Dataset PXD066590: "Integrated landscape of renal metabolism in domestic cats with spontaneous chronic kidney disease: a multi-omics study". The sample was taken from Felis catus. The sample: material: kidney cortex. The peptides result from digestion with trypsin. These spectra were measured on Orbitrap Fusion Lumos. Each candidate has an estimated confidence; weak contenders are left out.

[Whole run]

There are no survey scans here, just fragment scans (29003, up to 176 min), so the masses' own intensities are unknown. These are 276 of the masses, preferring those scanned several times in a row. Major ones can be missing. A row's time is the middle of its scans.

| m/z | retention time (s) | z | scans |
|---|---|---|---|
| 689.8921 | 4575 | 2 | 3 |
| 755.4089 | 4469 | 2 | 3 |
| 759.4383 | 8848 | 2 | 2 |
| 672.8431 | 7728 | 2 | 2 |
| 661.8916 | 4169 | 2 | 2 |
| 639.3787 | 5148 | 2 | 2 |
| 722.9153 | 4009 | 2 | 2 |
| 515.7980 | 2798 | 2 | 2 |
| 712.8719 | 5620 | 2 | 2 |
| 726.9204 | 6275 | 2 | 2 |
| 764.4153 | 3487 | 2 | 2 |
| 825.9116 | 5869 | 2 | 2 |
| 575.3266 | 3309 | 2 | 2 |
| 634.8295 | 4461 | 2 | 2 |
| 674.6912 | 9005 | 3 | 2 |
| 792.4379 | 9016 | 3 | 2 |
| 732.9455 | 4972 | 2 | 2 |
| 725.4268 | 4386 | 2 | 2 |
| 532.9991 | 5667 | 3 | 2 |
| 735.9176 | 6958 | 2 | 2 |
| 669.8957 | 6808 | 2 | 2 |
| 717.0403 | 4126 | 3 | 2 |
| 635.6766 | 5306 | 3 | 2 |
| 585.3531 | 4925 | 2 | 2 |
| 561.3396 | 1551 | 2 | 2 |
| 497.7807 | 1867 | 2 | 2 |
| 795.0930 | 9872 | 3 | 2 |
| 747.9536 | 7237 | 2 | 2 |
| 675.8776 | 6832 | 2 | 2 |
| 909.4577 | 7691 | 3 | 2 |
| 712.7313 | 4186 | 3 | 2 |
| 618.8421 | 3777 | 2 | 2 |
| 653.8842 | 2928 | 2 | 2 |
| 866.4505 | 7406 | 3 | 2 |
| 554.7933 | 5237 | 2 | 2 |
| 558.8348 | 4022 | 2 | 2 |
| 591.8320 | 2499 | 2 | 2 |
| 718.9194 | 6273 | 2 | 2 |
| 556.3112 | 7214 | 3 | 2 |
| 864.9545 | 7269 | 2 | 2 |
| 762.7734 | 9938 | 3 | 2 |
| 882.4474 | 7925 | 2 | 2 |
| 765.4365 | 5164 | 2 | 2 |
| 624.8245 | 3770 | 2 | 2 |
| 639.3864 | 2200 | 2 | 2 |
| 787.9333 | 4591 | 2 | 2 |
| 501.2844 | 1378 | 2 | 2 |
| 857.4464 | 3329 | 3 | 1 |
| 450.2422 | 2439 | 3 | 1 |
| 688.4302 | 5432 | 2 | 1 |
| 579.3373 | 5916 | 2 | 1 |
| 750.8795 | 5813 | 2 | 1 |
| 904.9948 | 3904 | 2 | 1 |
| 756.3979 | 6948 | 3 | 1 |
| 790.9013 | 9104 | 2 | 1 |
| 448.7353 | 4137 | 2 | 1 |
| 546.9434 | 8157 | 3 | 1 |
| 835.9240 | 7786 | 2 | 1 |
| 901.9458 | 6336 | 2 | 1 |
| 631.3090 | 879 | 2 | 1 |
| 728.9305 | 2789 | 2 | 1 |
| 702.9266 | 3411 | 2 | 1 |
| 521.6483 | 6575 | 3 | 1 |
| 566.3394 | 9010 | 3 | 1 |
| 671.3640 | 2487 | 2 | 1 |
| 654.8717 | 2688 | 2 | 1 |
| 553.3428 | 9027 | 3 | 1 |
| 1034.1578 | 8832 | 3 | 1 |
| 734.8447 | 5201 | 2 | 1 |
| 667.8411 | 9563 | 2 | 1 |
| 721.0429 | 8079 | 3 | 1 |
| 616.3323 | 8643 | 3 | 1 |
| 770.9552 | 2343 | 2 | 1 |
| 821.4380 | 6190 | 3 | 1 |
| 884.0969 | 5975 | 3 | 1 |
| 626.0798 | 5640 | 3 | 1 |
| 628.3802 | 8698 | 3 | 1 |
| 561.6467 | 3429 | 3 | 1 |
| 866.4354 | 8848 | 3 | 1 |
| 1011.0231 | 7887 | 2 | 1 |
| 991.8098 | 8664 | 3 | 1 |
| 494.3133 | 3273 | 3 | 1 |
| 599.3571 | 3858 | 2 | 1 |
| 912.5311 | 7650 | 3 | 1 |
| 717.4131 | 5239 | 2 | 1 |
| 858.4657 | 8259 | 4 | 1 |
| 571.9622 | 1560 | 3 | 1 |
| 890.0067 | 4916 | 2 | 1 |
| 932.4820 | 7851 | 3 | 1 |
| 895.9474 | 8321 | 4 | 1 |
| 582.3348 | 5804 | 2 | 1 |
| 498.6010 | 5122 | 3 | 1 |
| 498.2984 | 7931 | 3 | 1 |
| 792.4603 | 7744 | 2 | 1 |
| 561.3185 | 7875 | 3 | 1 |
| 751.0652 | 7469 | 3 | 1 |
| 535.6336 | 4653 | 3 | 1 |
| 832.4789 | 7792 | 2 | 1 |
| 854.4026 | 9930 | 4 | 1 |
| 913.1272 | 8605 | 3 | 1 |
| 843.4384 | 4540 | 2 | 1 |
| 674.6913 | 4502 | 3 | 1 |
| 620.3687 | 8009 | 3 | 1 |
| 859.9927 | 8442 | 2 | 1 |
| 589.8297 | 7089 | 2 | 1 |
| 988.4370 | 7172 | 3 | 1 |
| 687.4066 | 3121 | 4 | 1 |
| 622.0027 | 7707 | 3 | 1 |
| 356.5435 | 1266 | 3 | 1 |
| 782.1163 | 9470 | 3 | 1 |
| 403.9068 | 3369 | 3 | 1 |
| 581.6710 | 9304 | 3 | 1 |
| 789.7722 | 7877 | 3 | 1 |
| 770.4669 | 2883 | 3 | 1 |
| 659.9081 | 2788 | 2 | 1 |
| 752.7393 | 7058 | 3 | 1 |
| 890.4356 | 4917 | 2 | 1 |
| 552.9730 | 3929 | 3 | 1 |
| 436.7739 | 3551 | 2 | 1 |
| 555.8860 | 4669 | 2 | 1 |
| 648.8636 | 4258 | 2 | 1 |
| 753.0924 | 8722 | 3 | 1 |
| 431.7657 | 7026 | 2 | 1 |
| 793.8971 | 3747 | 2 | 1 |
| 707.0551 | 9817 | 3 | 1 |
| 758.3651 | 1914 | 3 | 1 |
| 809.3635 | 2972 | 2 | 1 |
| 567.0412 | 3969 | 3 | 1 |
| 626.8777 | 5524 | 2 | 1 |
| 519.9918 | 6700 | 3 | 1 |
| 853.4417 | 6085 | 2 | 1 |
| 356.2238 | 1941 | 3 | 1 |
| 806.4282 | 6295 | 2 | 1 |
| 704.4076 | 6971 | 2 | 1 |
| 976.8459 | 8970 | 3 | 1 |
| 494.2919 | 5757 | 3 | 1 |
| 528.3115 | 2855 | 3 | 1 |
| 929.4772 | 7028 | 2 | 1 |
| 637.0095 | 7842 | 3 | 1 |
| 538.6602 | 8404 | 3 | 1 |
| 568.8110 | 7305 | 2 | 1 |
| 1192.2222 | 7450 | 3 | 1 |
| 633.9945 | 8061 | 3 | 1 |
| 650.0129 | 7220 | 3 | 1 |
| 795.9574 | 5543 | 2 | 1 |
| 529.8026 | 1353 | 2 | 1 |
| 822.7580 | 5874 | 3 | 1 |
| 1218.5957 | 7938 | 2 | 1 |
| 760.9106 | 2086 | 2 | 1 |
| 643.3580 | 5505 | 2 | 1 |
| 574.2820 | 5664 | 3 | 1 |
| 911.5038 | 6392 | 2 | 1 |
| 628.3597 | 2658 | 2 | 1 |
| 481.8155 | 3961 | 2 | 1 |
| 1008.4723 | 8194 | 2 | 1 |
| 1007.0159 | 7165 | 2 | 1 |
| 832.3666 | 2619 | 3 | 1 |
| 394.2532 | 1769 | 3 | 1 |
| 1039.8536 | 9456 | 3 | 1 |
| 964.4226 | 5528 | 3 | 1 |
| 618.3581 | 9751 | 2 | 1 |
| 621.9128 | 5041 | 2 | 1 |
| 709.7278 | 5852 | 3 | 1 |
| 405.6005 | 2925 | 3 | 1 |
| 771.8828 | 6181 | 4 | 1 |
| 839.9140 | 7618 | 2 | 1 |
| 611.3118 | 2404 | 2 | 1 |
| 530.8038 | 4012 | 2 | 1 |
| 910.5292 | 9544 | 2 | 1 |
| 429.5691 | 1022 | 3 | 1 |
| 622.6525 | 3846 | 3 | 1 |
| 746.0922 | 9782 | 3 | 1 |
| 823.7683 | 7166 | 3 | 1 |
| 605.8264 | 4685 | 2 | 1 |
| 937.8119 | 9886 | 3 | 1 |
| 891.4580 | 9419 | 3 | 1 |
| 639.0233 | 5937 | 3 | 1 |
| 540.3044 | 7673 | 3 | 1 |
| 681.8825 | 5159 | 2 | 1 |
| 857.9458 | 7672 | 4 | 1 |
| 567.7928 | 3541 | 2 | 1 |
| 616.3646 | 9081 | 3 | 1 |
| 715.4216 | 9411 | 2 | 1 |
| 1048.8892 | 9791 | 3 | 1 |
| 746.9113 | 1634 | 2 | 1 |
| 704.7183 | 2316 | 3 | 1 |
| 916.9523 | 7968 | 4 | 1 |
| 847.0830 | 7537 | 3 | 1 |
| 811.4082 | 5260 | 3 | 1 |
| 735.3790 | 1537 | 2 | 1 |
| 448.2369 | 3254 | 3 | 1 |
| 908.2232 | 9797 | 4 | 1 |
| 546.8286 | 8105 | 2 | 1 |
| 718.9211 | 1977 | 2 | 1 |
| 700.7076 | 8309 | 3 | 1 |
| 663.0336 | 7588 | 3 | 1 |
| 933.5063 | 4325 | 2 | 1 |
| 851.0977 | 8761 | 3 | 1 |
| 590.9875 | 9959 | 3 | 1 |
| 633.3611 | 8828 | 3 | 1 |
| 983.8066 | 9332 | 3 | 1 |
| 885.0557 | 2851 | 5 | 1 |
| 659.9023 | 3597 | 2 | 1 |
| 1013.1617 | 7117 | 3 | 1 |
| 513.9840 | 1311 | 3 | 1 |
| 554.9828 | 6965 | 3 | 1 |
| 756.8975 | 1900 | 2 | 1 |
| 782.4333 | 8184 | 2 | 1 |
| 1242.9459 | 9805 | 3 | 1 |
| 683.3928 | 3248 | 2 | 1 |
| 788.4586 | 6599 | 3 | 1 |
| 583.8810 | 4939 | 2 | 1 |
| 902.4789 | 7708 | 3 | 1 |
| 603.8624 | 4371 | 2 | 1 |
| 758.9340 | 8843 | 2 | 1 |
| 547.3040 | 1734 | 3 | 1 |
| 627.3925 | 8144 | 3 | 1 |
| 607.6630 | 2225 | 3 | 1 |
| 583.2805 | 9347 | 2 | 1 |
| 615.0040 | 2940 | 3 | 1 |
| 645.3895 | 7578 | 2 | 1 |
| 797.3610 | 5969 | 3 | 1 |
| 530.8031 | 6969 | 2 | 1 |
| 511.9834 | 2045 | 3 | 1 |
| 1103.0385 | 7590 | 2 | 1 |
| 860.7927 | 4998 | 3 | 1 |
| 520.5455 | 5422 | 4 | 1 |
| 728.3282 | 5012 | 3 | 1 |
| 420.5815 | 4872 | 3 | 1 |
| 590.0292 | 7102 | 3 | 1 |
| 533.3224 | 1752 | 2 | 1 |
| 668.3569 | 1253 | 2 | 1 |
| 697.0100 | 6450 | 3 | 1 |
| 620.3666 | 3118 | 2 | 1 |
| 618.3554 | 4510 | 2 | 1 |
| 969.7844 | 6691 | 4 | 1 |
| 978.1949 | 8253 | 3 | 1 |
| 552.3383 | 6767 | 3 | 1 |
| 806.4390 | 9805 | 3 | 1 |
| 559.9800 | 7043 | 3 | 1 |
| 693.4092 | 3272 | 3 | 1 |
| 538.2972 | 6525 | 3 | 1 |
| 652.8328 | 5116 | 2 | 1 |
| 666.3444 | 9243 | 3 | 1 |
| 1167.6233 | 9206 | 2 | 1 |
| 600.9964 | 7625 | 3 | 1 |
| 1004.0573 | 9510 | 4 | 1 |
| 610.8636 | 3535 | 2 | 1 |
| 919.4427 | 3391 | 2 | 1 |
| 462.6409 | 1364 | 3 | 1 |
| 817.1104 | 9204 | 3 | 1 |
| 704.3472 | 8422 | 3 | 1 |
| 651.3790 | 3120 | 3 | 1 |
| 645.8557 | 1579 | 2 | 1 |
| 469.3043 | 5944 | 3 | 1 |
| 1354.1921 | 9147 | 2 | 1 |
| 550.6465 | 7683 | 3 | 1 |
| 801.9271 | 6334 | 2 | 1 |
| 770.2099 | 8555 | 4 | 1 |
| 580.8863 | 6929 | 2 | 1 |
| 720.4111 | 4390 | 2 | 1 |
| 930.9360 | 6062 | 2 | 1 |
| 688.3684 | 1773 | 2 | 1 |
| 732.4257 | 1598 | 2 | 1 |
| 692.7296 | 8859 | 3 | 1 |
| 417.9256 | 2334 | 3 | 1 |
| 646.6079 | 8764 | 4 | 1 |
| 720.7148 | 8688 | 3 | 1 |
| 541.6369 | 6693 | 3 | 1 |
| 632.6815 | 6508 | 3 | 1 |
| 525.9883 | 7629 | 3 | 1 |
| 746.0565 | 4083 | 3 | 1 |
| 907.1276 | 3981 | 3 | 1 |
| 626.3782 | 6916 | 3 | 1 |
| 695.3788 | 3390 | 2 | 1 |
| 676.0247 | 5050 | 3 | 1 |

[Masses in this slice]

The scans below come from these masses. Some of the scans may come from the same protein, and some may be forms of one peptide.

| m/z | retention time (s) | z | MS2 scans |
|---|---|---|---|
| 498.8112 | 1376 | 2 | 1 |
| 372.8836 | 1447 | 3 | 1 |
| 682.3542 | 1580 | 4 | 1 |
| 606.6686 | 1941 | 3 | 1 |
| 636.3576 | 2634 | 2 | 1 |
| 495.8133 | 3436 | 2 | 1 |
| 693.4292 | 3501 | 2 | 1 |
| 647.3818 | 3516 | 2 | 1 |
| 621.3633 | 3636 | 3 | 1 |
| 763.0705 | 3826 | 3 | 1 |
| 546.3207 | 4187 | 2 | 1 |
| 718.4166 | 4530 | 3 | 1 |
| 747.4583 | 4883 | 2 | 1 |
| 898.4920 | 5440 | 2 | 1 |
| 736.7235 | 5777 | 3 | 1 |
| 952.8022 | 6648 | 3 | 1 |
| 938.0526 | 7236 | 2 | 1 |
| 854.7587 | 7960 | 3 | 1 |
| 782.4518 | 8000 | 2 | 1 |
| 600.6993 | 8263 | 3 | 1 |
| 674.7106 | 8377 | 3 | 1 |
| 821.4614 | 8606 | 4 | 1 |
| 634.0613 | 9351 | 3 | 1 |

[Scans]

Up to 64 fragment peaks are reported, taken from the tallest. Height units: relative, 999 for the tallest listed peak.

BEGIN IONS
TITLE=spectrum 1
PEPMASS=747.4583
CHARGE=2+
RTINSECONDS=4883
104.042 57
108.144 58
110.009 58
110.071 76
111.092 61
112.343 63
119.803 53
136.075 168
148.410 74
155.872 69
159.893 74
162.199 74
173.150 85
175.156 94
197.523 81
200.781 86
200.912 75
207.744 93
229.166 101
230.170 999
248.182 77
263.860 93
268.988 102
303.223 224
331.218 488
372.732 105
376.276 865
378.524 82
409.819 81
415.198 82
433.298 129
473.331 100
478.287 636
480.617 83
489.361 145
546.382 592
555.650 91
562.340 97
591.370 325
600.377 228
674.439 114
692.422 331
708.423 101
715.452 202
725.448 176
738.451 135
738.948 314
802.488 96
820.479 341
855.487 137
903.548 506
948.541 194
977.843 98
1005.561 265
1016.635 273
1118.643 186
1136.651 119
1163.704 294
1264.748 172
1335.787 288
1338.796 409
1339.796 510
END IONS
Top candidate: [+229.1629]-TFITQQGIK[+229.1629]
Probability: 0.99
Ion assignments: 376.276 -> y(1), 489.361 -> y(2), 546.382 -> y(3), 674.439 -> y(4), 903.548 -> y(6), 1016.635 -> y(7), 1163.704 -> y(8), 331.218 -> b(1), 478.287 -> b(2), 591.370 -> b(3), 692.422 -> b(4), 820.479 -> b(5), 948.541 -> b(6), 1005.561 -> b(7), 1118.643 -> b(8), 303.223 -> a(1), 738.451 -> prec-18^2, 738.948 -> prec-17^2, 230.170 -> whole tag

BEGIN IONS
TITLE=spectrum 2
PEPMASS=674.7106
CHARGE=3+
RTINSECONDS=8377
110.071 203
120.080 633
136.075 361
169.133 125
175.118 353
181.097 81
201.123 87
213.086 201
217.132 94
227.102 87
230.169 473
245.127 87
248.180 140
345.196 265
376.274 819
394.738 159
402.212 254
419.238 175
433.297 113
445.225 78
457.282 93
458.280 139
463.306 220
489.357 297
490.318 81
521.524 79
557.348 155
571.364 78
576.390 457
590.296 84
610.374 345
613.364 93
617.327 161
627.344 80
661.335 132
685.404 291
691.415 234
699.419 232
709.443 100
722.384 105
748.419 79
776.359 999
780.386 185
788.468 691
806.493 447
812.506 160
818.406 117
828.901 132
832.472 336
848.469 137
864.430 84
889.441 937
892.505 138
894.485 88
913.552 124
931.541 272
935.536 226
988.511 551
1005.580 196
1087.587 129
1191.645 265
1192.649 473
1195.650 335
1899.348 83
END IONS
Top candidate: [+229.1629]-TGSDADLVVFPDSLK[+229.1629]
Probability: 0.99
Ion assignments: 376.274 -> y(1), 489.357 -> y(2), 576.390 -> y(3), 691.415 -> y(4), 788.468 -> y(5), 394.738 -> y(5)^2, 935.536 -> y(6), 590.296 -> b(4), 661.335 -> b(5), 776.359 -> b(6), 889.441 -> b(7), 988.511 -> b(8), 1087.587 -> b(9), 201.123 -> int. SL, 213.086 -> int. PD, 217.132 -> int. FP-28, 245.127 -> int. FP, 120.080 -> Imm-F, 230.169 -> whole tag
Probable co-eluting peptide: [+229.1629]-DIVQFVPFR/2 at m/z 675.39, with 175.118 -> y(1), 419.238 -> y(3), 458.280 -> b(2), 557.348 -> b(3), 685.404 -> b(4), 832.472 -> b(5), 892.505 -> y(7), 931.541 -> b(6), 1005.580 -> y(8)

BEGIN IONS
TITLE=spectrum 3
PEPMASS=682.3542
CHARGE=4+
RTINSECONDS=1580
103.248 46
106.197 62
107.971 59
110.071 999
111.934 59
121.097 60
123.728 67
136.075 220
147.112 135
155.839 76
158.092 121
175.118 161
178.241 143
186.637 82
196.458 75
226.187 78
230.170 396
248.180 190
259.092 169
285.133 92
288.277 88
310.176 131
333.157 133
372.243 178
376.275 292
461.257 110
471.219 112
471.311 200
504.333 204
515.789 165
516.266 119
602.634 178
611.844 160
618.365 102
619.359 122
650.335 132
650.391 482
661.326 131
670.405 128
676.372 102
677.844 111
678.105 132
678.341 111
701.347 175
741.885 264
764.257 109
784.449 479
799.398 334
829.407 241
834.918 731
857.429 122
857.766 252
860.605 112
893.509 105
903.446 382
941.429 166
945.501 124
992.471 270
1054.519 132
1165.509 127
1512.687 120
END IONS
Top candidate: [+229.1629]-AAVAAGNHHADMEMK[+229.1629]DDQK[+229.1629]
Probability: 0.99
Ion assignments: 376.275 -> y(1), 504.333 -> y(2), 619.359 -> y(3), 611.844 -> y(6)^2, 676.372 -> y(7)^2, 741.885 -> y(8)^2, 799.398 -> y(9)^2, 834.918 -> y(10)^2, 903.446 -> y(11)^2, 602.634 -> y(11)^3, 372.243 -> b(2), 471.311 -> b(3), 670.405 -> b(6), 784.449 -> b(7), 461.257 -> b(8)^2, 1054.519 -> b(16)^2, 677.844 -> prec-18^4, 110.071 -> Imm-H, 230.170 -> whole tag

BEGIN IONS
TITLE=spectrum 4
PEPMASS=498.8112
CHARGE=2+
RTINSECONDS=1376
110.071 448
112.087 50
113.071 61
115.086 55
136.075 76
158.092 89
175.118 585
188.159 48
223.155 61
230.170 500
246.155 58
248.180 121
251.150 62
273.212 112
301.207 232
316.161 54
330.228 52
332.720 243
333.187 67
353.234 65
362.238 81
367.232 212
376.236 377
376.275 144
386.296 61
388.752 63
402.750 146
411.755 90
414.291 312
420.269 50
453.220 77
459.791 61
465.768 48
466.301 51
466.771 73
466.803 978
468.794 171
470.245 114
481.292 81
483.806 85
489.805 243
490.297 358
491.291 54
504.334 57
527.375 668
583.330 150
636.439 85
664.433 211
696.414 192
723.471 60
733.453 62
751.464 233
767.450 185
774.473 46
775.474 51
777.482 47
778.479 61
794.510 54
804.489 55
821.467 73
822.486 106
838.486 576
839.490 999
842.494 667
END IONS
Top candidate: [+229.1629]-ALLHSAR
Probability: 0.85
Not ruled out: none of these (prob. 0.15)
Ion assignments: 175.118 -> y(1), 246.155 -> y(2), 333.187 -> y(3), 470.245 -> y(4), 583.330 -> y(5), 696.414 -> y(6), 301.207 -> b(1), 414.291 -> b(2), 527.375 -> b(3), 664.433 -> b(4), 332.720 -> b(4)^2, 751.464 -> b(5), 376.236 -> b(5)^2, 411.755 -> b(6)^2, 158.092 -> y(1)-17, 316.161 -> y(3)-17, 453.220 -> y(4)-17, 733.453 -> b(5)-18, 367.232 -> b(5)-18^2, 804.489 -> b(6)-18, 402.750 -> b(6)-18^2, 273.212 -> a(1), 386.296 -> a(2), 636.439 -> a(4), 723.471 -> a(5), 489.805 -> prec-18^2, 490.297 -> prec-17^2, 223.155 -> int. LH-28, 251.150 -> int. LH, 110.071 -> Imm-H, 112.087 -> Imm-R-17, 230.170 -> whole tag

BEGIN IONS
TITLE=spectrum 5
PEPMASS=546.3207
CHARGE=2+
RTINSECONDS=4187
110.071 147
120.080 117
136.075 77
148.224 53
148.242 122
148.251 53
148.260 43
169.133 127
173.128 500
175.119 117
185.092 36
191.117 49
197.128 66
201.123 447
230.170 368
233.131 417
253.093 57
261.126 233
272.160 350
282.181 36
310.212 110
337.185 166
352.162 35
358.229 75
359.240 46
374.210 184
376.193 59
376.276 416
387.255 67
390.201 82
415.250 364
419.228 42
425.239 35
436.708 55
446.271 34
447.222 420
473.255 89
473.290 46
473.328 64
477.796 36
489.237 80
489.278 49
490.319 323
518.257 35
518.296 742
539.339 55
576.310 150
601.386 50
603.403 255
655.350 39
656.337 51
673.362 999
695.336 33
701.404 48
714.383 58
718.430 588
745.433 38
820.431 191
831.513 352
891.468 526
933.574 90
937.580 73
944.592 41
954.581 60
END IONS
Top candidate: M[+15.9949]LLDLNK[+229.1629]
Probability: 0.99
Ion assignments: 376.276 -> y(1), 490.319 -> y(2), 603.403 -> y(3), 718.430 -> y(4), 831.513 -> y(5), 944.592 -> y(6), 261.126 -> b(2), 374.210 -> b(3), 489.237 -> b(4), 473.290 -> y(2)-17, 701.404 -> y(4)-17, 197.128 -> b(2)-64, 310.212 -> b(3)-64, 425.239 -> b(4)-64, 233.131 -> a(2), 230.170 -> whole tag

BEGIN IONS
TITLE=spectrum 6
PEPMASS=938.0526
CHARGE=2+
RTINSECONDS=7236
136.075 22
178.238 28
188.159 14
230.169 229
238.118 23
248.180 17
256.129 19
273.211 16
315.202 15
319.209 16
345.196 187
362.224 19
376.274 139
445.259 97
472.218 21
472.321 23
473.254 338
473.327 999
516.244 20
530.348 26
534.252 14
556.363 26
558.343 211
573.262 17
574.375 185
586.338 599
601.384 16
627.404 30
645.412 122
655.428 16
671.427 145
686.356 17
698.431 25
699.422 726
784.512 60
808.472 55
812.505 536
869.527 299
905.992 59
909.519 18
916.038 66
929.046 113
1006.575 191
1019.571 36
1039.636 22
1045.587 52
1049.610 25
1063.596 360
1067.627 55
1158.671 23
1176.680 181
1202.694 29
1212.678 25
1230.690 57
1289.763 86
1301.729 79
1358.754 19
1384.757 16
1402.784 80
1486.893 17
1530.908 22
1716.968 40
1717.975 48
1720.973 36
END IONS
Top candidate: [+229.1629]-DQLLLGPTYATPK[+229.1629]
Probability: 0.99
Ion assignments: 376.274 -> y(1), 473.327 -> y(2), 574.375 -> y(3), 645.412 -> y(4), 808.472 -> y(5), 909.519 -> y(6), 1006.575 -> y(7), 1063.596 -> y(8), 1176.680 -> y(9), 1289.763 -> y(10), 1530.908 -> y(12), 345.196 -> b(1), 473.254 -> b(2), 586.338 -> b(3), 699.422 -> b(4), 812.505 -> b(5), 869.527 -> b(6), 1067.627 -> b(8), 1230.690 -> b(9), 1301.729 -> b(10), 1402.784 -> b(11), 556.363 -> y(3)-18, 627.404 -> y(4)-18, 1045.587 -> y(8)-18, 1158.671 -> y(9)-18, 1049.610 -> b(8)-18, 1212.678 -> b(9)-18, 1384.757 -> b(11)-18, 445.259 -> a(2), 558.343 -> a(3), 671.427 -> a(4), 784.512 -> a(5), 1039.636 -> a(8), 1202.694 -> a(9), 929.046 -> prec-18^2, 238.118 -> int. GPT-18, 256.129 -> int. GPT, 534.252 -> int. PTYAT, 136.075 -> Imm-Y, 230.169 -> whole tag

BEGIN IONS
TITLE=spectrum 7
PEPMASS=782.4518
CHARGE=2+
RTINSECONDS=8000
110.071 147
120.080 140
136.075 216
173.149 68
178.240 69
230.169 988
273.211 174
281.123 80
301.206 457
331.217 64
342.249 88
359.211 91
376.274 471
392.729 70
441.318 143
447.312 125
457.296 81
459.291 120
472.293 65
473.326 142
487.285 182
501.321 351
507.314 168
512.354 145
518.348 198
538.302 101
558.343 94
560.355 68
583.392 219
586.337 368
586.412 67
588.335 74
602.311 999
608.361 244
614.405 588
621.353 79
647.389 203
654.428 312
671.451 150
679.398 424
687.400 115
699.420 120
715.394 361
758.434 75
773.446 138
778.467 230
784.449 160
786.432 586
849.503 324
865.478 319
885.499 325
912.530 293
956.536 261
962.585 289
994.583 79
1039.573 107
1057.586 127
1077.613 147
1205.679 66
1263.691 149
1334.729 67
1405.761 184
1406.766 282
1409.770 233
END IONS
Top candidate: [+229.1629]-AWDIAVATMK[+229.1629]
Probability: 0.99
Ion assignments: 376.274 -> y(1), 507.314 -> y(2), 608.361 -> y(3), 679.398 -> y(4), 778.467 -> y(5), 849.503 -> y(6), 962.585 -> y(7), 1077.613 -> y(8), 1263.691 -> y(9), 301.206 -> b(1), 487.285 -> b(2), 602.311 -> b(3), 715.394 -> b(4), 786.432 -> b(5), 885.499 -> b(6), 956.536 -> b(7), 1057.586 -> b(8), 1039.573 -> b(8)-18, 273.211 -> a(1), 459.291 -> a(2), 687.400 -> a(4), 758.434 -> a(5), 773.446 -> prec-18^2, 230.169 -> whole tag

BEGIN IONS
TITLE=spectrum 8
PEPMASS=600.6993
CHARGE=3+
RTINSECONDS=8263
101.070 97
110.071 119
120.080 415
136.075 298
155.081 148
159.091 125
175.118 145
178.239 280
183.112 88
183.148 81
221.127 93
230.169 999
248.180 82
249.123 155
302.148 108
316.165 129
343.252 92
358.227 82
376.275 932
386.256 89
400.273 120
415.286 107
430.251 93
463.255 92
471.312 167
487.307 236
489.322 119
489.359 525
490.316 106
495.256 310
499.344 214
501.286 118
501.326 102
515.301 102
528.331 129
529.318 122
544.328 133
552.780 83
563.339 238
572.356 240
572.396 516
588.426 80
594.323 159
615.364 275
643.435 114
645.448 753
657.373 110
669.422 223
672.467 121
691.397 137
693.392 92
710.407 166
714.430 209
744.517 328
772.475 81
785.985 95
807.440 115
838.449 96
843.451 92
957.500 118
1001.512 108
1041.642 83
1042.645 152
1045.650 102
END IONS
Top candidate: FTITPPTAQVVGVLK[+229.1629]
Probability: 0.99
Ion assignments: 376.275 -> y(1), 489.359 -> y(2), 588.426 -> y(3), 645.448 -> y(4), 744.517 -> y(5), 669.422 -> y(11)^2, 249.123 -> b(2), 463.255 -> b(4), 957.500 -> b(9), 221.127 -> a(2), 495.256 -> int. PPTAQ, 594.323 -> int. PPTAQV, 101.070 -> Imm-Q, 120.080 -> Imm-F, 230.169 -> whole tag

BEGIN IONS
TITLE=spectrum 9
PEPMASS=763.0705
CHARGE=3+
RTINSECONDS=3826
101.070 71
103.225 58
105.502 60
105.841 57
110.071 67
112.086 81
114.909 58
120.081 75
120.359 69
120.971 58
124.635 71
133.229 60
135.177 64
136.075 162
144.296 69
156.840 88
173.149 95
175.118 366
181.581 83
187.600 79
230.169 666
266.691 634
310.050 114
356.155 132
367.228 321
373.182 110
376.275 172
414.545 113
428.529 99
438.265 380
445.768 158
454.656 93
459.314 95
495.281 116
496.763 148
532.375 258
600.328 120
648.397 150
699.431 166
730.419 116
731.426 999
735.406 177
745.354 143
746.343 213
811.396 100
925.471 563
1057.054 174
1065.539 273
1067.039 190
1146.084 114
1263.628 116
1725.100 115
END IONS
Top candidate: [+229.1629]-HAPLIEFEEEESDK[+229.1629]R
Probability: 0.99
Ion assignments: 175.118 -> y(1), 532.375 -> y(2), 266.691 -> y(2)^2, 496.763 -> y(6)^2, 925.471 -> y(13)^2, 367.228 -> b(1), 438.265 -> b(2), 648.397 -> b(4), 445.768 -> b(6)^2, 811.396 -> y(11)-18^2, 110.071 -> Imm-H, 112.086 -> Imm-R-17, 120.081 -> Imm-F, 230.169 -> whole tag

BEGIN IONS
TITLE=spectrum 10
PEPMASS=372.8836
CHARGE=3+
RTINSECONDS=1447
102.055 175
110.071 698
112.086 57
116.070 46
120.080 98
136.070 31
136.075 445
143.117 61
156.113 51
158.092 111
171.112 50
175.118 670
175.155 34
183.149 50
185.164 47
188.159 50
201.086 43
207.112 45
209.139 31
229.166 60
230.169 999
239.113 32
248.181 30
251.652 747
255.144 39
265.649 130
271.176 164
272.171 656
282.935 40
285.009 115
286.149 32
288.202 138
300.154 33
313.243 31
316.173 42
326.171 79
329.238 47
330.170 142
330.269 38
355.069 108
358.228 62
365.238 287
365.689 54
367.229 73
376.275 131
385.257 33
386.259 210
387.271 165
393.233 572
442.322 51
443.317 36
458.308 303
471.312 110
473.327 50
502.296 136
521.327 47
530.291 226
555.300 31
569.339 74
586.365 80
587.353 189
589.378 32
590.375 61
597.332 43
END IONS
Top candidate: [+229.1629]-YHEAVLR
Probability: 0.99
Ion assignments: 175.118 -> y(1), 288.202 -> y(2), 387.271 -> y(3), 458.308 -> y(4), 587.353 -> y(5), 393.233 -> b(1), 530.291 -> b(2), 265.649 -> b(2)^2, 330.170 -> b(3)^2, 365.689 -> b(4)^2, 158.092 -> y(1)-17, 271.176 -> y(2)-17, 569.339 -> y(5)-18, 365.238 -> a(1), 502.296 -> a(2), 143.117 -> int. AV-28, 171.112 -> int. AV, 201.086 -> int. EA, 300.154 -> int. EAV, 102.055 -> Imm-E, 110.071 -> Imm-H, 112.086 -> Imm-R-17, 136.075 -> Imm-Y, 230.169 -> whole tag

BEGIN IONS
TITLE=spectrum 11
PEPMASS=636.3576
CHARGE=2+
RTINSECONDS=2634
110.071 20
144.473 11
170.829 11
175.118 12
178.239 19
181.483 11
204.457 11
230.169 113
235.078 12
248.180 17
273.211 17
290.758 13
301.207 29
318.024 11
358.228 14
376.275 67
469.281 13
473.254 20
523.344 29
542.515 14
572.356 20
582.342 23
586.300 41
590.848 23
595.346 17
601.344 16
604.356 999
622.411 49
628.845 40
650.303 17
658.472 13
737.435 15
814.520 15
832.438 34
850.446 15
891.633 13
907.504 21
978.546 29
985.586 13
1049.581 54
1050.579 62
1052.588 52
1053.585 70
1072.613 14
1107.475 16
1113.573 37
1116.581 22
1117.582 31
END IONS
Top candidate: [+229.1629]-AM[+15.9949]SDVFK[+229.1629]
Probability: 0.90
Ion assignments: 376.275 -> y(1), 523.344 -> y(2), 622.411 -> y(3), 737.435 -> y(4), 301.207 -> b(1), 650.303 -> b(4), 907.504 -> y(6)-64, 586.300 -> b(4)-64, 832.438 -> b(6)-64, 273.211 -> a(1), 604.356 -> prec-64^2, 230.169 -> whole tag

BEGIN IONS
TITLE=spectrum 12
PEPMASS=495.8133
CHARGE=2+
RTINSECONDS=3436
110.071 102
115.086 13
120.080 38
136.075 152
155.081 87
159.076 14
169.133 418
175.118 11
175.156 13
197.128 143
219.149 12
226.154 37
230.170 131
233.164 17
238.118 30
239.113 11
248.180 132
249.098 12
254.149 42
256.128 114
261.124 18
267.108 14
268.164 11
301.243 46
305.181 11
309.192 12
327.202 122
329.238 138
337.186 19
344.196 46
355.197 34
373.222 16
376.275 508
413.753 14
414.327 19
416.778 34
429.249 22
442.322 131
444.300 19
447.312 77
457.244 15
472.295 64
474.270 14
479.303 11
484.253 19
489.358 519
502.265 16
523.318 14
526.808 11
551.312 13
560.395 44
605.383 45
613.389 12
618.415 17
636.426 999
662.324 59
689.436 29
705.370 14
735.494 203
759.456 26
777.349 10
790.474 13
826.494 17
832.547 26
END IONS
Top candidate: TGPVFLK[+229.1629]
Probability: 0.95
Ion assignments: 376.275 -> y(1), 489.358 -> y(2), 636.426 -> y(3), 735.494 -> y(4), 832.547 -> y(5), 416.778 -> y(5)^2, 159.076 -> b(2), 256.128 -> b(3), 355.197 -> b(4), 502.265 -> b(5), 618.415 -> y(3)-18, 238.118 -> b(3)-18, 337.186 -> b(4)-18, 484.253 -> b(5)-18, 327.202 -> a(4), 474.270 -> a(5), 155.081 -> int. GP, 169.133 -> int. PV-28, 197.128 -> int. PV, 254.149 -> int. GPV, 344.196 -> int. PVF, 120.080 -> Imm-F, 230.170 -> whole tag

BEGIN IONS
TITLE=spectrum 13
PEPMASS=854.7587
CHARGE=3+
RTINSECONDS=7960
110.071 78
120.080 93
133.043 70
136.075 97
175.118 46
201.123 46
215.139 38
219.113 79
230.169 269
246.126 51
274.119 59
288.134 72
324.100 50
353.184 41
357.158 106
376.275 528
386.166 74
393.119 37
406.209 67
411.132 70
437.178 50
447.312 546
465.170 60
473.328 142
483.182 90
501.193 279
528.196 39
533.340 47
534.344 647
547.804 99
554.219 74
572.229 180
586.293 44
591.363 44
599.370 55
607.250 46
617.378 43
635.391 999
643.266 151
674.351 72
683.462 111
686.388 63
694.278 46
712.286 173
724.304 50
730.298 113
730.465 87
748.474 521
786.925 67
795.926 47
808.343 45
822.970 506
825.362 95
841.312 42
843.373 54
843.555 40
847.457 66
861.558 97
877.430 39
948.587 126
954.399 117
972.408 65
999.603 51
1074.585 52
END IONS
Top candidate: FASYC[+57.0215]LTEPGSGSDAASLLTSAK[+229.1629]
Probability: 0.90
Ion assignments: 376.275 -> y(1), 447.312 -> y(2), 534.344 -> y(3), 635.391 -> y(4), 748.474 -> y(5), 861.558 -> y(6), 948.587 -> y(7), 795.926 -> y(15)^2, 219.113 -> b(2), 843.373 -> b(7), 972.408 -> b(8), 617.378 -> y(4)-18, 730.465 -> y(5)-18, 843.555 -> y(6)-18, 786.925 -> y(15)-18^2, 288.134 -> b(3)-18, 724.304 -> b(6)-18, 825.362 -> b(7)-18, 954.399 -> b(8)-18, 201.123 -> int. SL, 215.139 -> int. LT, 246.126 -> int. C[+57.0215]L-28, 274.119 -> int. C[+57.0215]L, 324.100 -> int. YC[+57.0215], 386.166 -> int. PGSGS, 393.119 -> int. SYC[+57.0215]-18, 411.132 -> int. SYC[+57.0215], 501.193 -> int. PGSGSD, 120.080 -> Imm-F, 133.043 -> Imm-C(cam), 136.075 -> Imm-Y, 230.169 -> whole tag

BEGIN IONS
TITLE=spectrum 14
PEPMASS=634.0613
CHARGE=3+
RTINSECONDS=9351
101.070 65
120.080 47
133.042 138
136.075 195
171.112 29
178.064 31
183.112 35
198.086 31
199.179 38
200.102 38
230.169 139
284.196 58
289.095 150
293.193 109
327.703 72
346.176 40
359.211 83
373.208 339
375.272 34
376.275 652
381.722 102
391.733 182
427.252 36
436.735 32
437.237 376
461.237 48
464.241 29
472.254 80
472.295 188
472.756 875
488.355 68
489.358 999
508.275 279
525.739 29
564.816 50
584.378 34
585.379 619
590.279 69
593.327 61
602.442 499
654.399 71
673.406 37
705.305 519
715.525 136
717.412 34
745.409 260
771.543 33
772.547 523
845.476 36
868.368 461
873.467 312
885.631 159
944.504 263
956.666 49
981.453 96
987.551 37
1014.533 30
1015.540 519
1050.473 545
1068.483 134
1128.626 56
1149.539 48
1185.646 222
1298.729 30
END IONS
Top candidate: [+229.1629]-ELLC[+57.0215]QAALGLILK[+229.1629]
Probability: 0.99
Ion assignments: 376.275 -> y(1), 489.358 -> y(2), 602.442 -> y(3), 715.525 -> y(4), 772.547 -> y(5), 885.631 -> y(6), 956.666 -> y(7), 359.211 -> b(1), 472.295 -> b(2), 585.379 -> b(3), 745.409 -> b(4), 873.467 -> b(5), 944.504 -> b(6), 1015.540 -> b(7), 1128.626 -> b(8), 1185.646 -> b(9), 1298.729 -> b(10), 717.412 -> a(4), 845.476 -> a(5), 987.551 -> a(7), 171.112 -> int. LG, 200.102 -> int. QA, 284.196 -> int. LGL, 289.095 -> int. C[+57.0215]Q, 101.070 -> Imm-Q, 133.042 -> Imm-C(cam), 230.169 -> whole tag

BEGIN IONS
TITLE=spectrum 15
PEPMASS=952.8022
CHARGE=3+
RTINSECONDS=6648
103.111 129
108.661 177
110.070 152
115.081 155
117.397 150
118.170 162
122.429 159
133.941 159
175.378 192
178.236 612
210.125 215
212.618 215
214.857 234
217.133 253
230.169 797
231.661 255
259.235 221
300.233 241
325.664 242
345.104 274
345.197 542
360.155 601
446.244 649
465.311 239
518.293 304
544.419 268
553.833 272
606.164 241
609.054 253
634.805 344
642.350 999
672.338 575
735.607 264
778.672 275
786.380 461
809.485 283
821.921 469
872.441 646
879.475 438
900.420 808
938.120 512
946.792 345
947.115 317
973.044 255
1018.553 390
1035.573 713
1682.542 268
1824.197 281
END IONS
Top candidate: unassigned

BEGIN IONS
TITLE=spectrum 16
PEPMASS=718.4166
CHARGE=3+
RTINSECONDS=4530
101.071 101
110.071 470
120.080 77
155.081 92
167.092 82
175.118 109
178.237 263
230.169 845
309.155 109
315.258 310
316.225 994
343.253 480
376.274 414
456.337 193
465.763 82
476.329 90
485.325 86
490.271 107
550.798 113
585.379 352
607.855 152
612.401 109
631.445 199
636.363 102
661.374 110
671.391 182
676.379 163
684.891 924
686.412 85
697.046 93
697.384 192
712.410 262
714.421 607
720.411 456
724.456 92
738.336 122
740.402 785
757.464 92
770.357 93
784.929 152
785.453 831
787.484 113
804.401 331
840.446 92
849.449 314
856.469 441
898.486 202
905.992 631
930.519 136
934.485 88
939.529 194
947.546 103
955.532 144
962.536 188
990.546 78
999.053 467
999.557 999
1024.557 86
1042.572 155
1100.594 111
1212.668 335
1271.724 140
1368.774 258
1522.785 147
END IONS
Top candidate: [+229.1629]-IIEEAPGPGINSDVRK[+229.1629]
Probability: 0.99
Ion assignments: 376.274 -> y(1), 631.445 -> y(3), 316.225 -> y(3)^2, 947.546 -> y(6), 607.855 -> y(9)^2, 1271.724 -> y(10), 636.363 -> y(10)^2, 1368.774 -> y(11), 684.891 -> y(11)^2, 720.411 -> y(12)^2, 784.929 -> y(13)^2, 849.449 -> y(14)^2, 905.992 -> y(15)^2, 343.253 -> b(1), 456.337 -> b(2), 585.379 -> b(3), 714.421 -> b(4), 785.453 -> b(5), 939.529 -> b(7), 1522.785 -> b(13), 930.519 -> y(6)-17, 465.763 -> y(6)-17^2, 676.379 -> y(11)-17^2, 840.446 -> y(14)-18^2, 315.258 -> a(1), 757.464 -> a(5), 712.410 -> prec-18^3, 155.081 -> int. PG, 309.155 -> int. PGPG, 230.169 -> whole tag

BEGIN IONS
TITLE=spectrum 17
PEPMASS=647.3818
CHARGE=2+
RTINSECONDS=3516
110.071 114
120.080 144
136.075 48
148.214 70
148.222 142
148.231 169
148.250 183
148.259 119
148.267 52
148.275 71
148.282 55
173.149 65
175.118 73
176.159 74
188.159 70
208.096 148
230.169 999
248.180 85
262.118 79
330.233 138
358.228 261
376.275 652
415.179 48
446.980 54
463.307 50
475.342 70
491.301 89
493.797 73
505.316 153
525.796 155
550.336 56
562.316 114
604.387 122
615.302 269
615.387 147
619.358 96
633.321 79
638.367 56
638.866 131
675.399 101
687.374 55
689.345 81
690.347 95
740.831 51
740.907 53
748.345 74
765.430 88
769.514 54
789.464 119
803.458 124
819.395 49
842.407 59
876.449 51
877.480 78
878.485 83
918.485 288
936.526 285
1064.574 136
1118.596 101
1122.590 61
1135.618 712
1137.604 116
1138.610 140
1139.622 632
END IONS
Top candidate: [+229.1629]-QFGLQDK[+229.1629]
Probability: 0.99
Ion assignments: 376.275 -> y(1), 491.301 -> y(2), 619.358 -> y(3), 789.464 -> y(5), 936.526 -> y(6), 358.228 -> b(1), 562.316 -> b(3), 675.399 -> b(4), 803.458 -> b(5), 918.485 -> b(6), 330.233 -> a(1), 638.367 -> prec-18^2, 638.866 -> prec-17^2, 120.080 -> Imm-F, 230.169 -> whole tag

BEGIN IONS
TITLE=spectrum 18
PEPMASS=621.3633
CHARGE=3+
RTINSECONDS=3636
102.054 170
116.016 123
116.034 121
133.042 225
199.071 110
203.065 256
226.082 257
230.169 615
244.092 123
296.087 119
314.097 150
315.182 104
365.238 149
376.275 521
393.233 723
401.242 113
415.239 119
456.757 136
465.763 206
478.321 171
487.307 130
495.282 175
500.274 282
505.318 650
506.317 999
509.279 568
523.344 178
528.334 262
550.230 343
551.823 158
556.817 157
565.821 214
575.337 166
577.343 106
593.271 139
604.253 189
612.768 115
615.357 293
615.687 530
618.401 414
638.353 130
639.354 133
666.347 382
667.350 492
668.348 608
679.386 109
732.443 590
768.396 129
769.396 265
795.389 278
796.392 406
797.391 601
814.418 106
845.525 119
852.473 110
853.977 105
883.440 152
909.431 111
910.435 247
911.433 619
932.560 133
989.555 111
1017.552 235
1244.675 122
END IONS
Top candidate: [+229.1629]-RNESLTSLNLEK[+229.1629]
Probability: 0.99
Ion assignments: 376.275 -> y(1), 505.318 -> y(2), 618.401 -> y(3), 732.443 -> y(4), 845.525 -> y(5), 932.560 -> y(6), 315.182 -> b(3)^2, 415.239 -> b(5)^2, 465.763 -> b(6)^2, 1017.552 -> b(7), 509.279 -> b(7)^2, 565.821 -> b(8)^2, 1244.675 -> b(9), 679.386 -> b(10)^2, 487.307 -> y(2)-18, 456.757 -> b(6)-18^2, 500.274 -> b(7)-18^2, 556.817 -> b(8)-18^2, 989.555 -> a(7), 615.357 -> prec-18^3, 615.687 -> prec-17^3, 102.054 -> Imm-E, 230.169 -> whole tag

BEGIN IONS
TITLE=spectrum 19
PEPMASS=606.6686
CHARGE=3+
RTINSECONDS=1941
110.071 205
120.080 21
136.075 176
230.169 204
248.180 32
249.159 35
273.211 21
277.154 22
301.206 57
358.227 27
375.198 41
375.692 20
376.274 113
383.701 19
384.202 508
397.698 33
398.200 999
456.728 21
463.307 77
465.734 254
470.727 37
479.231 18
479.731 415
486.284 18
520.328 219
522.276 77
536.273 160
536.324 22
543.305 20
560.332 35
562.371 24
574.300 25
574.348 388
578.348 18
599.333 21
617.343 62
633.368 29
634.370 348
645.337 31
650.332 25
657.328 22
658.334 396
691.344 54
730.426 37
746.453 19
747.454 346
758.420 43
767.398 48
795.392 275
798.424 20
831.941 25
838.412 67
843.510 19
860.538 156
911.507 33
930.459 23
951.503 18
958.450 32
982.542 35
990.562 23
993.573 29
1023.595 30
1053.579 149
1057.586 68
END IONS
Top candidate: [+229.1629]-QQGDHYILNGSK[+229.1629]
Probability: 0.99
Ion assignments: 376.274 -> y(1), 463.307 -> y(2), 520.328 -> y(3), 634.370 -> y(4), 747.454 -> y(5), 860.538 -> y(6), 1023.595 -> y(7), 358.227 -> b(1), 486.284 -> b(2), 543.305 -> b(3), 658.334 -> b(4), 795.392 -> b(5), 398.200 -> b(5)^2, 958.450 -> b(6), 479.731 -> b(6)^2, 536.273 -> b(7)^2, 617.343 -> y(4)-17, 730.426 -> y(5)-17, 843.510 -> y(6)-17, 470.727 -> b(6)-18^2, 767.398 -> a(5), 930.459 -> a(6), 249.159 -> int. YI-28, 277.154 -> int. YI, 110.071 -> Imm-H, 136.075 -> Imm-Y, 230.169 -> whole tag

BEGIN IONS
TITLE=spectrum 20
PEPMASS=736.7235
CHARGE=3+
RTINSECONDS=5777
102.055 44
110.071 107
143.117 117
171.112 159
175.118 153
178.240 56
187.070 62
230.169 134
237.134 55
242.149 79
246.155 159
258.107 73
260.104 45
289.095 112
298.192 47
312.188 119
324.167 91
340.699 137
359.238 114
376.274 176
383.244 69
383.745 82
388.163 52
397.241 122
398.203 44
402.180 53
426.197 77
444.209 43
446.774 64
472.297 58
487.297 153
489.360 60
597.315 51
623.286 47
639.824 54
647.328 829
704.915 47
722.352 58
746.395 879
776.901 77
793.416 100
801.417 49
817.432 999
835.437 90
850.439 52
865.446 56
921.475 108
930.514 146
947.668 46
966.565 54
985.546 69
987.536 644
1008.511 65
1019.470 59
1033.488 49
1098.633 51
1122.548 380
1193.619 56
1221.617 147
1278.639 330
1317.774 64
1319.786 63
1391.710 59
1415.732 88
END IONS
Top candidate: AGESVLVHGASGGVGLAVC[+57.0215]QIAR
Probability: 0.99
Ion assignments: 175.118 -> y(1), 246.155 -> y(2), 359.238 -> y(3), 487.297 -> y(4), 647.328 -> y(5), 324.167 -> y(5)^2, 746.395 -> y(6), 817.432 -> y(7), 930.514 -> y(8), 987.536 -> y(9), 1415.732 -> y(15), 776.901 -> y(16)^2, 258.107 -> b(3), 444.209 -> b(5), 793.416 -> b(8), 850.439 -> b(9), 921.475 -> b(10), 1008.511 -> b(11), 1122.548 -> b(13), 1221.617 -> b(14), 1278.639 -> b(15), 639.824 -> b(15)^2, 1391.710 -> b(16), 426.197 -> b(5)-18, 1193.619 -> a(14), 143.117 -> int. GL-28, 171.112 -> int. GL, 187.070 -> int. GE, 237.134 -> int. VH, 242.149 -> int. QI, 260.104 -> int. VC[+57.0215], 289.095 -> int. C[+57.0215]Q, 388.163 -> int. VC[+57.0215]Q, 402.180 -> int. C[+57.0215]QI, 102.055 -> Imm-E, 110.071 -> Imm-H

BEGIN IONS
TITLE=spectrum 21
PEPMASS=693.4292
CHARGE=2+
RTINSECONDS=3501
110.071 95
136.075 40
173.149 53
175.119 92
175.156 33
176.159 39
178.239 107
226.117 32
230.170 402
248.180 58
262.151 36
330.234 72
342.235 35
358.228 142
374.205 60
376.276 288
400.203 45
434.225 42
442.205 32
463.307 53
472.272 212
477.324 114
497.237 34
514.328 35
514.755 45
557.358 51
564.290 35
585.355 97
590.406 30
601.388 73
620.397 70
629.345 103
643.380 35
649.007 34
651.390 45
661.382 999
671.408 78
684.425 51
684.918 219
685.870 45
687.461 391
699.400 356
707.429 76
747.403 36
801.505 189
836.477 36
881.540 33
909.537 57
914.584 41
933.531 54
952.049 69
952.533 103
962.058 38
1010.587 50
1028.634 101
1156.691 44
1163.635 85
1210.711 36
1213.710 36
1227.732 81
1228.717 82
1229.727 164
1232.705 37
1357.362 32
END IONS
Top candidate: [+229.1629]-QNINPLTK[+229.1629]
Probability: 0.99
Ion assignments: 376.276 -> y(1), 477.324 -> y(2), 590.406 -> y(3), 687.461 -> y(4), 801.505 -> y(5), 914.584 -> y(6), 1028.634 -> y(7), 358.228 -> b(1), 472.272 -> b(2), 585.355 -> b(3), 699.400 -> b(4), 909.537 -> b(6), 1010.587 -> b(7), 330.234 -> a(1), 557.358 -> a(3), 671.408 -> a(4), 881.540 -> a(6), 684.425 -> prec-18^2, 684.918 -> prec-17^2, 230.170 -> whole tag

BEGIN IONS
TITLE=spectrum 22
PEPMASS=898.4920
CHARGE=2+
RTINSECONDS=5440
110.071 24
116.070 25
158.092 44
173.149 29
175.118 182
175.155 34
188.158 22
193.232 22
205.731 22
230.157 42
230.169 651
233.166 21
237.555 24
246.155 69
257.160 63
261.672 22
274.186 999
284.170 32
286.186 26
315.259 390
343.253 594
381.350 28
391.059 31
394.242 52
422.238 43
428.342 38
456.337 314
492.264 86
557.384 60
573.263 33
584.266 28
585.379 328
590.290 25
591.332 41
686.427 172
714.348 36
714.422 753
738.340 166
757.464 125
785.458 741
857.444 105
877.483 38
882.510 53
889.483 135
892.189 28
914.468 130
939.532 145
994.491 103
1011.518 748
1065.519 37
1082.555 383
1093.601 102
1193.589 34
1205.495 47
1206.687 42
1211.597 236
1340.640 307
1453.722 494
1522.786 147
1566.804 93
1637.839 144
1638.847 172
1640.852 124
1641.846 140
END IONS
Relative to scan 16, this peptide measures about 357.26 Da lighter. Shared peaks include that scan's b(1), b(2), b(3), b(4), b(5), b(7) and b(13). Moved by the same mass: that scan's y(3) to 274.186 (y(2) here), y(6) to 590.290 (y(5) here), y(10) to 914.468 (y(9) here), y(11) to 1011.518 (y(10) here).
Top candidate: [+229.1629]-IIEEAPGPGINSDVR
Probability: 0.99
Ion assignments: 175.118 -> y(1), 274.186 -> y(2), 590.290 -> y(5), 857.444 -> y(8), 914.468 -> y(9), 1011.518 -> y(10), 1082.555 -> y(11), 1211.597 -> y(12), 1340.640 -> y(13), 1453.722 -> y(14), 343.253 -> b(1), 456.337 -> b(2), 585.379 -> b(3), 714.422 -> b(4), 785.458 -> b(5), 882.510 -> b(6), 939.532 -> b(7), 1093.601 -> b(9), 1206.687 -> b(10), 1522.786 -> b(13), 158.092 -> y(1)-17, 257.160 -> y(2)-17, 573.263 -> y(5)-17, 994.491 -> y(10)-17, 1065.519 -> y(11)-17, 1193.589 -> y(12)-18, 315.259 -> a(1), 428.342 -> a(2), 557.384 -> a(3), 686.427 -> a(4), 757.464 -> a(5), 889.483 -> prec-18^2, 422.238 -> int. PGPGI, 584.266 -> int. PGINSD, 230.169 -> whole tag

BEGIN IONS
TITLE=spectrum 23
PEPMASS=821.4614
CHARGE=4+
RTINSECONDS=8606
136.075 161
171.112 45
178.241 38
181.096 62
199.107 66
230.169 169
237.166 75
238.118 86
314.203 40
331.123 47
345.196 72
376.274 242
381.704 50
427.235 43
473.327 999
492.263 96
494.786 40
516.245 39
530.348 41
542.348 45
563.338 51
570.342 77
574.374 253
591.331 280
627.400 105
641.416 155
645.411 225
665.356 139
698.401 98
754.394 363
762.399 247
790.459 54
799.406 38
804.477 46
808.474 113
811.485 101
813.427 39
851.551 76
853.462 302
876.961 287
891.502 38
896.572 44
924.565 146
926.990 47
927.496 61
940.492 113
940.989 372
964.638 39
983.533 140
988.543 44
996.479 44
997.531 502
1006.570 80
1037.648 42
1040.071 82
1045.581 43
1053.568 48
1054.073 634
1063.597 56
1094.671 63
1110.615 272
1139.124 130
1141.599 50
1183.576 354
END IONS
Relative to scan 6, the neutral mass is about 1407.73 Da heavier. Recurring here: that scan's b(1), y(1), y(2), y(3), y(4), y(5), y(7) and y(8).
Top candidate: [+229.1629]-DFVYVSQDPK[+229.1629]DQLLLGPTYATPK[+229.1629]
Probability: 0.99
Ion assignments: 376.274 -> y(1), 473.327 -> y(2), 237.166 -> y(2)^2, 574.374 -> y(3), 645.411 -> y(4), 808.474 -> y(5), 1006.570 -> y(7), 1063.597 -> y(8), 345.196 -> b(1), 492.263 -> b(2), 591.331 -> b(3), 754.394 -> b(4), 853.462 -> b(5), 940.492 -> b(6), 1183.576 -> b(8), 876.961 -> b(11)^2, 940.989 -> b(12)^2, 997.531 -> b(13)^2, 1054.073 -> b(14)^2, 1110.615 -> b(15)^2, 1139.124 -> b(16)^2, 627.400 -> y(4)-18, 314.203 -> y(4)-18^2, 790.459 -> y(5)-18, 891.502 -> y(6)-18, 494.786 -> y(7)-18^2, 1045.581 -> y(8)-18, 563.338 -> a(3), 171.112 -> int. LG, 181.096 -> int. PT-18, 199.107 -> int. PT, 331.123 -> int. SQD, 570.342 -> int. DPK[+229.1629], 698.401 -> int. QDPK[+229.1629], 811.485 -> int. PK[+229.1629]DQL, 924.565 -> int. PK[+229.1629]DQLL, 136.075 -> Imm-Y, 230.169 -> whole tag

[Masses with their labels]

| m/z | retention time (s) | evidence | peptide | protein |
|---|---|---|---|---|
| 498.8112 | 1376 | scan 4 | [+229.1629]-ALLHSAR | CRYZ |
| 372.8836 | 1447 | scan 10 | [+229.1629]-YHEAVLR | KMO |
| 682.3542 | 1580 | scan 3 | [+229.1629]-AAVAAGNHHADMEMK[+229.1629]DDQK[+229.1629] | FKBP4 |
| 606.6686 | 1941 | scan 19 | [+229.1629]-QQGDHYILNGSK[+229.1629] | ACAD8 |
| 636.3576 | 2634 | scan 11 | [+229.1629]-AM[+15.9949]SDVFK[+229.1629] | MCCC1 |
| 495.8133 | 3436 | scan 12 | TGPVFLK[+229.1629] | KMO |
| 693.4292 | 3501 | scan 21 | [+229.1629]-QNINPLTK[+229.1629] | AP3B1 |
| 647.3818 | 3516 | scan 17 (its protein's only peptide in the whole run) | [+229.1629]-QFGLQDK[+229.1629] | LMF2 (rests on one peptide) |
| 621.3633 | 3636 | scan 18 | [+229.1629]-RNESLTSLNLEK[+229.1629] | FAM162A |
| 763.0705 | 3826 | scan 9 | [+229.1629]-HAPLIEFEEEESDK[+229.1629]R | MCCC1 |
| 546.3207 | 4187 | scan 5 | M[+15.9949]LLDLNK[+229.1629] | HADHB |
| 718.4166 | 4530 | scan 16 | [+229.1629]-IIEEAPGPGINSDVRK[+229.1629] | MCCC1 |
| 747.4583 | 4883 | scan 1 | [+229.1629]-TFITQQGIK[+229.1629] | AP2M1 |
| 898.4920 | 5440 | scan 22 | [+229.1629]-IIEEAPGPGINSDVR | MCCC1 |
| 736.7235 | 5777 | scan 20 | AGESVLVHGASGGVGLAVC[+57.0215]QIAR | CRYZ |
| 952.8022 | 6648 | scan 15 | unassigned | - |
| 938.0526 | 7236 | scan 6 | [+229.1629]-DQLLLGPTYATPK[+229.1629] | HADHB |
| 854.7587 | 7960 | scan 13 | FASYC[+57.0215]LTEPGSGSDAASLLTSAK[+229.1629] | ACAD8 |
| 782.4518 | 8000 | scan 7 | [+229.1629]-AWDIAVATMK[+229.1629] | FKBP4 |
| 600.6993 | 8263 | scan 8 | FTITPPTAQVVGVLK[+229.1629] | CAPZA1 |
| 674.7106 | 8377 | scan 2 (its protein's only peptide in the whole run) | [+229.1629]-TGSDADLVVFPDSLK[+229.1629] | OAS2 (rests on one peptide) |
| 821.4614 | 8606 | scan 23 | [+229.1629]-DFVYVSQDPK[+229.1629]DQLLLGPTYATPK[+229.1629] | HADHB |
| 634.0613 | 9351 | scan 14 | [+229.1629]-ELLC[+57.0215]QAALGLILK[+229.1629] | MCCC1 |

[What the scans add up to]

- Scans 3 and 7: 2 peptides of peptidylprolyl isomerase (FKBP4, A0ABI7Z705). These scans cover residues 89-98 and 427-445 of its 464 residues.
- Scans 4 and 20: 2 peptides of Enoyl reductase (ER) domain-containing protein (CRYZ, A0ABI7XTE9). These scans cover residues 160-166 and 169-191 of its 351 residues.
- Scans 5, 6 and 23: 3 peptides of Trifunctional enzyme subunit beta, mitochondrial (HADHB, A0ABI7XL76). These scans cover residues 217-223 and 374-396 of its 509 residues.
- Scans 9, 11, 14, 16 and 22: 5 peptides of Methylcrotonoyl-CoA carboxylase 1 (MCCC1, A0ABI7YYC7). These scans cover residues 285-300, 506-518, 521-527 and 708-722 of its 725 residues.
- Scans 10 and 12: 2 peptides of Kynurenine 3-monooxygenase (KMO, A0ABI7WF44). These scans cover residues 408-414 and 466-472 of its 477 residues.
- Scans 13 and 19: 2 peptides of Acyl-CoA dehydrogenase family member 8 (ACAD8, A0ABI7XAX1). These scans cover residues 155-189 of its 415 residues.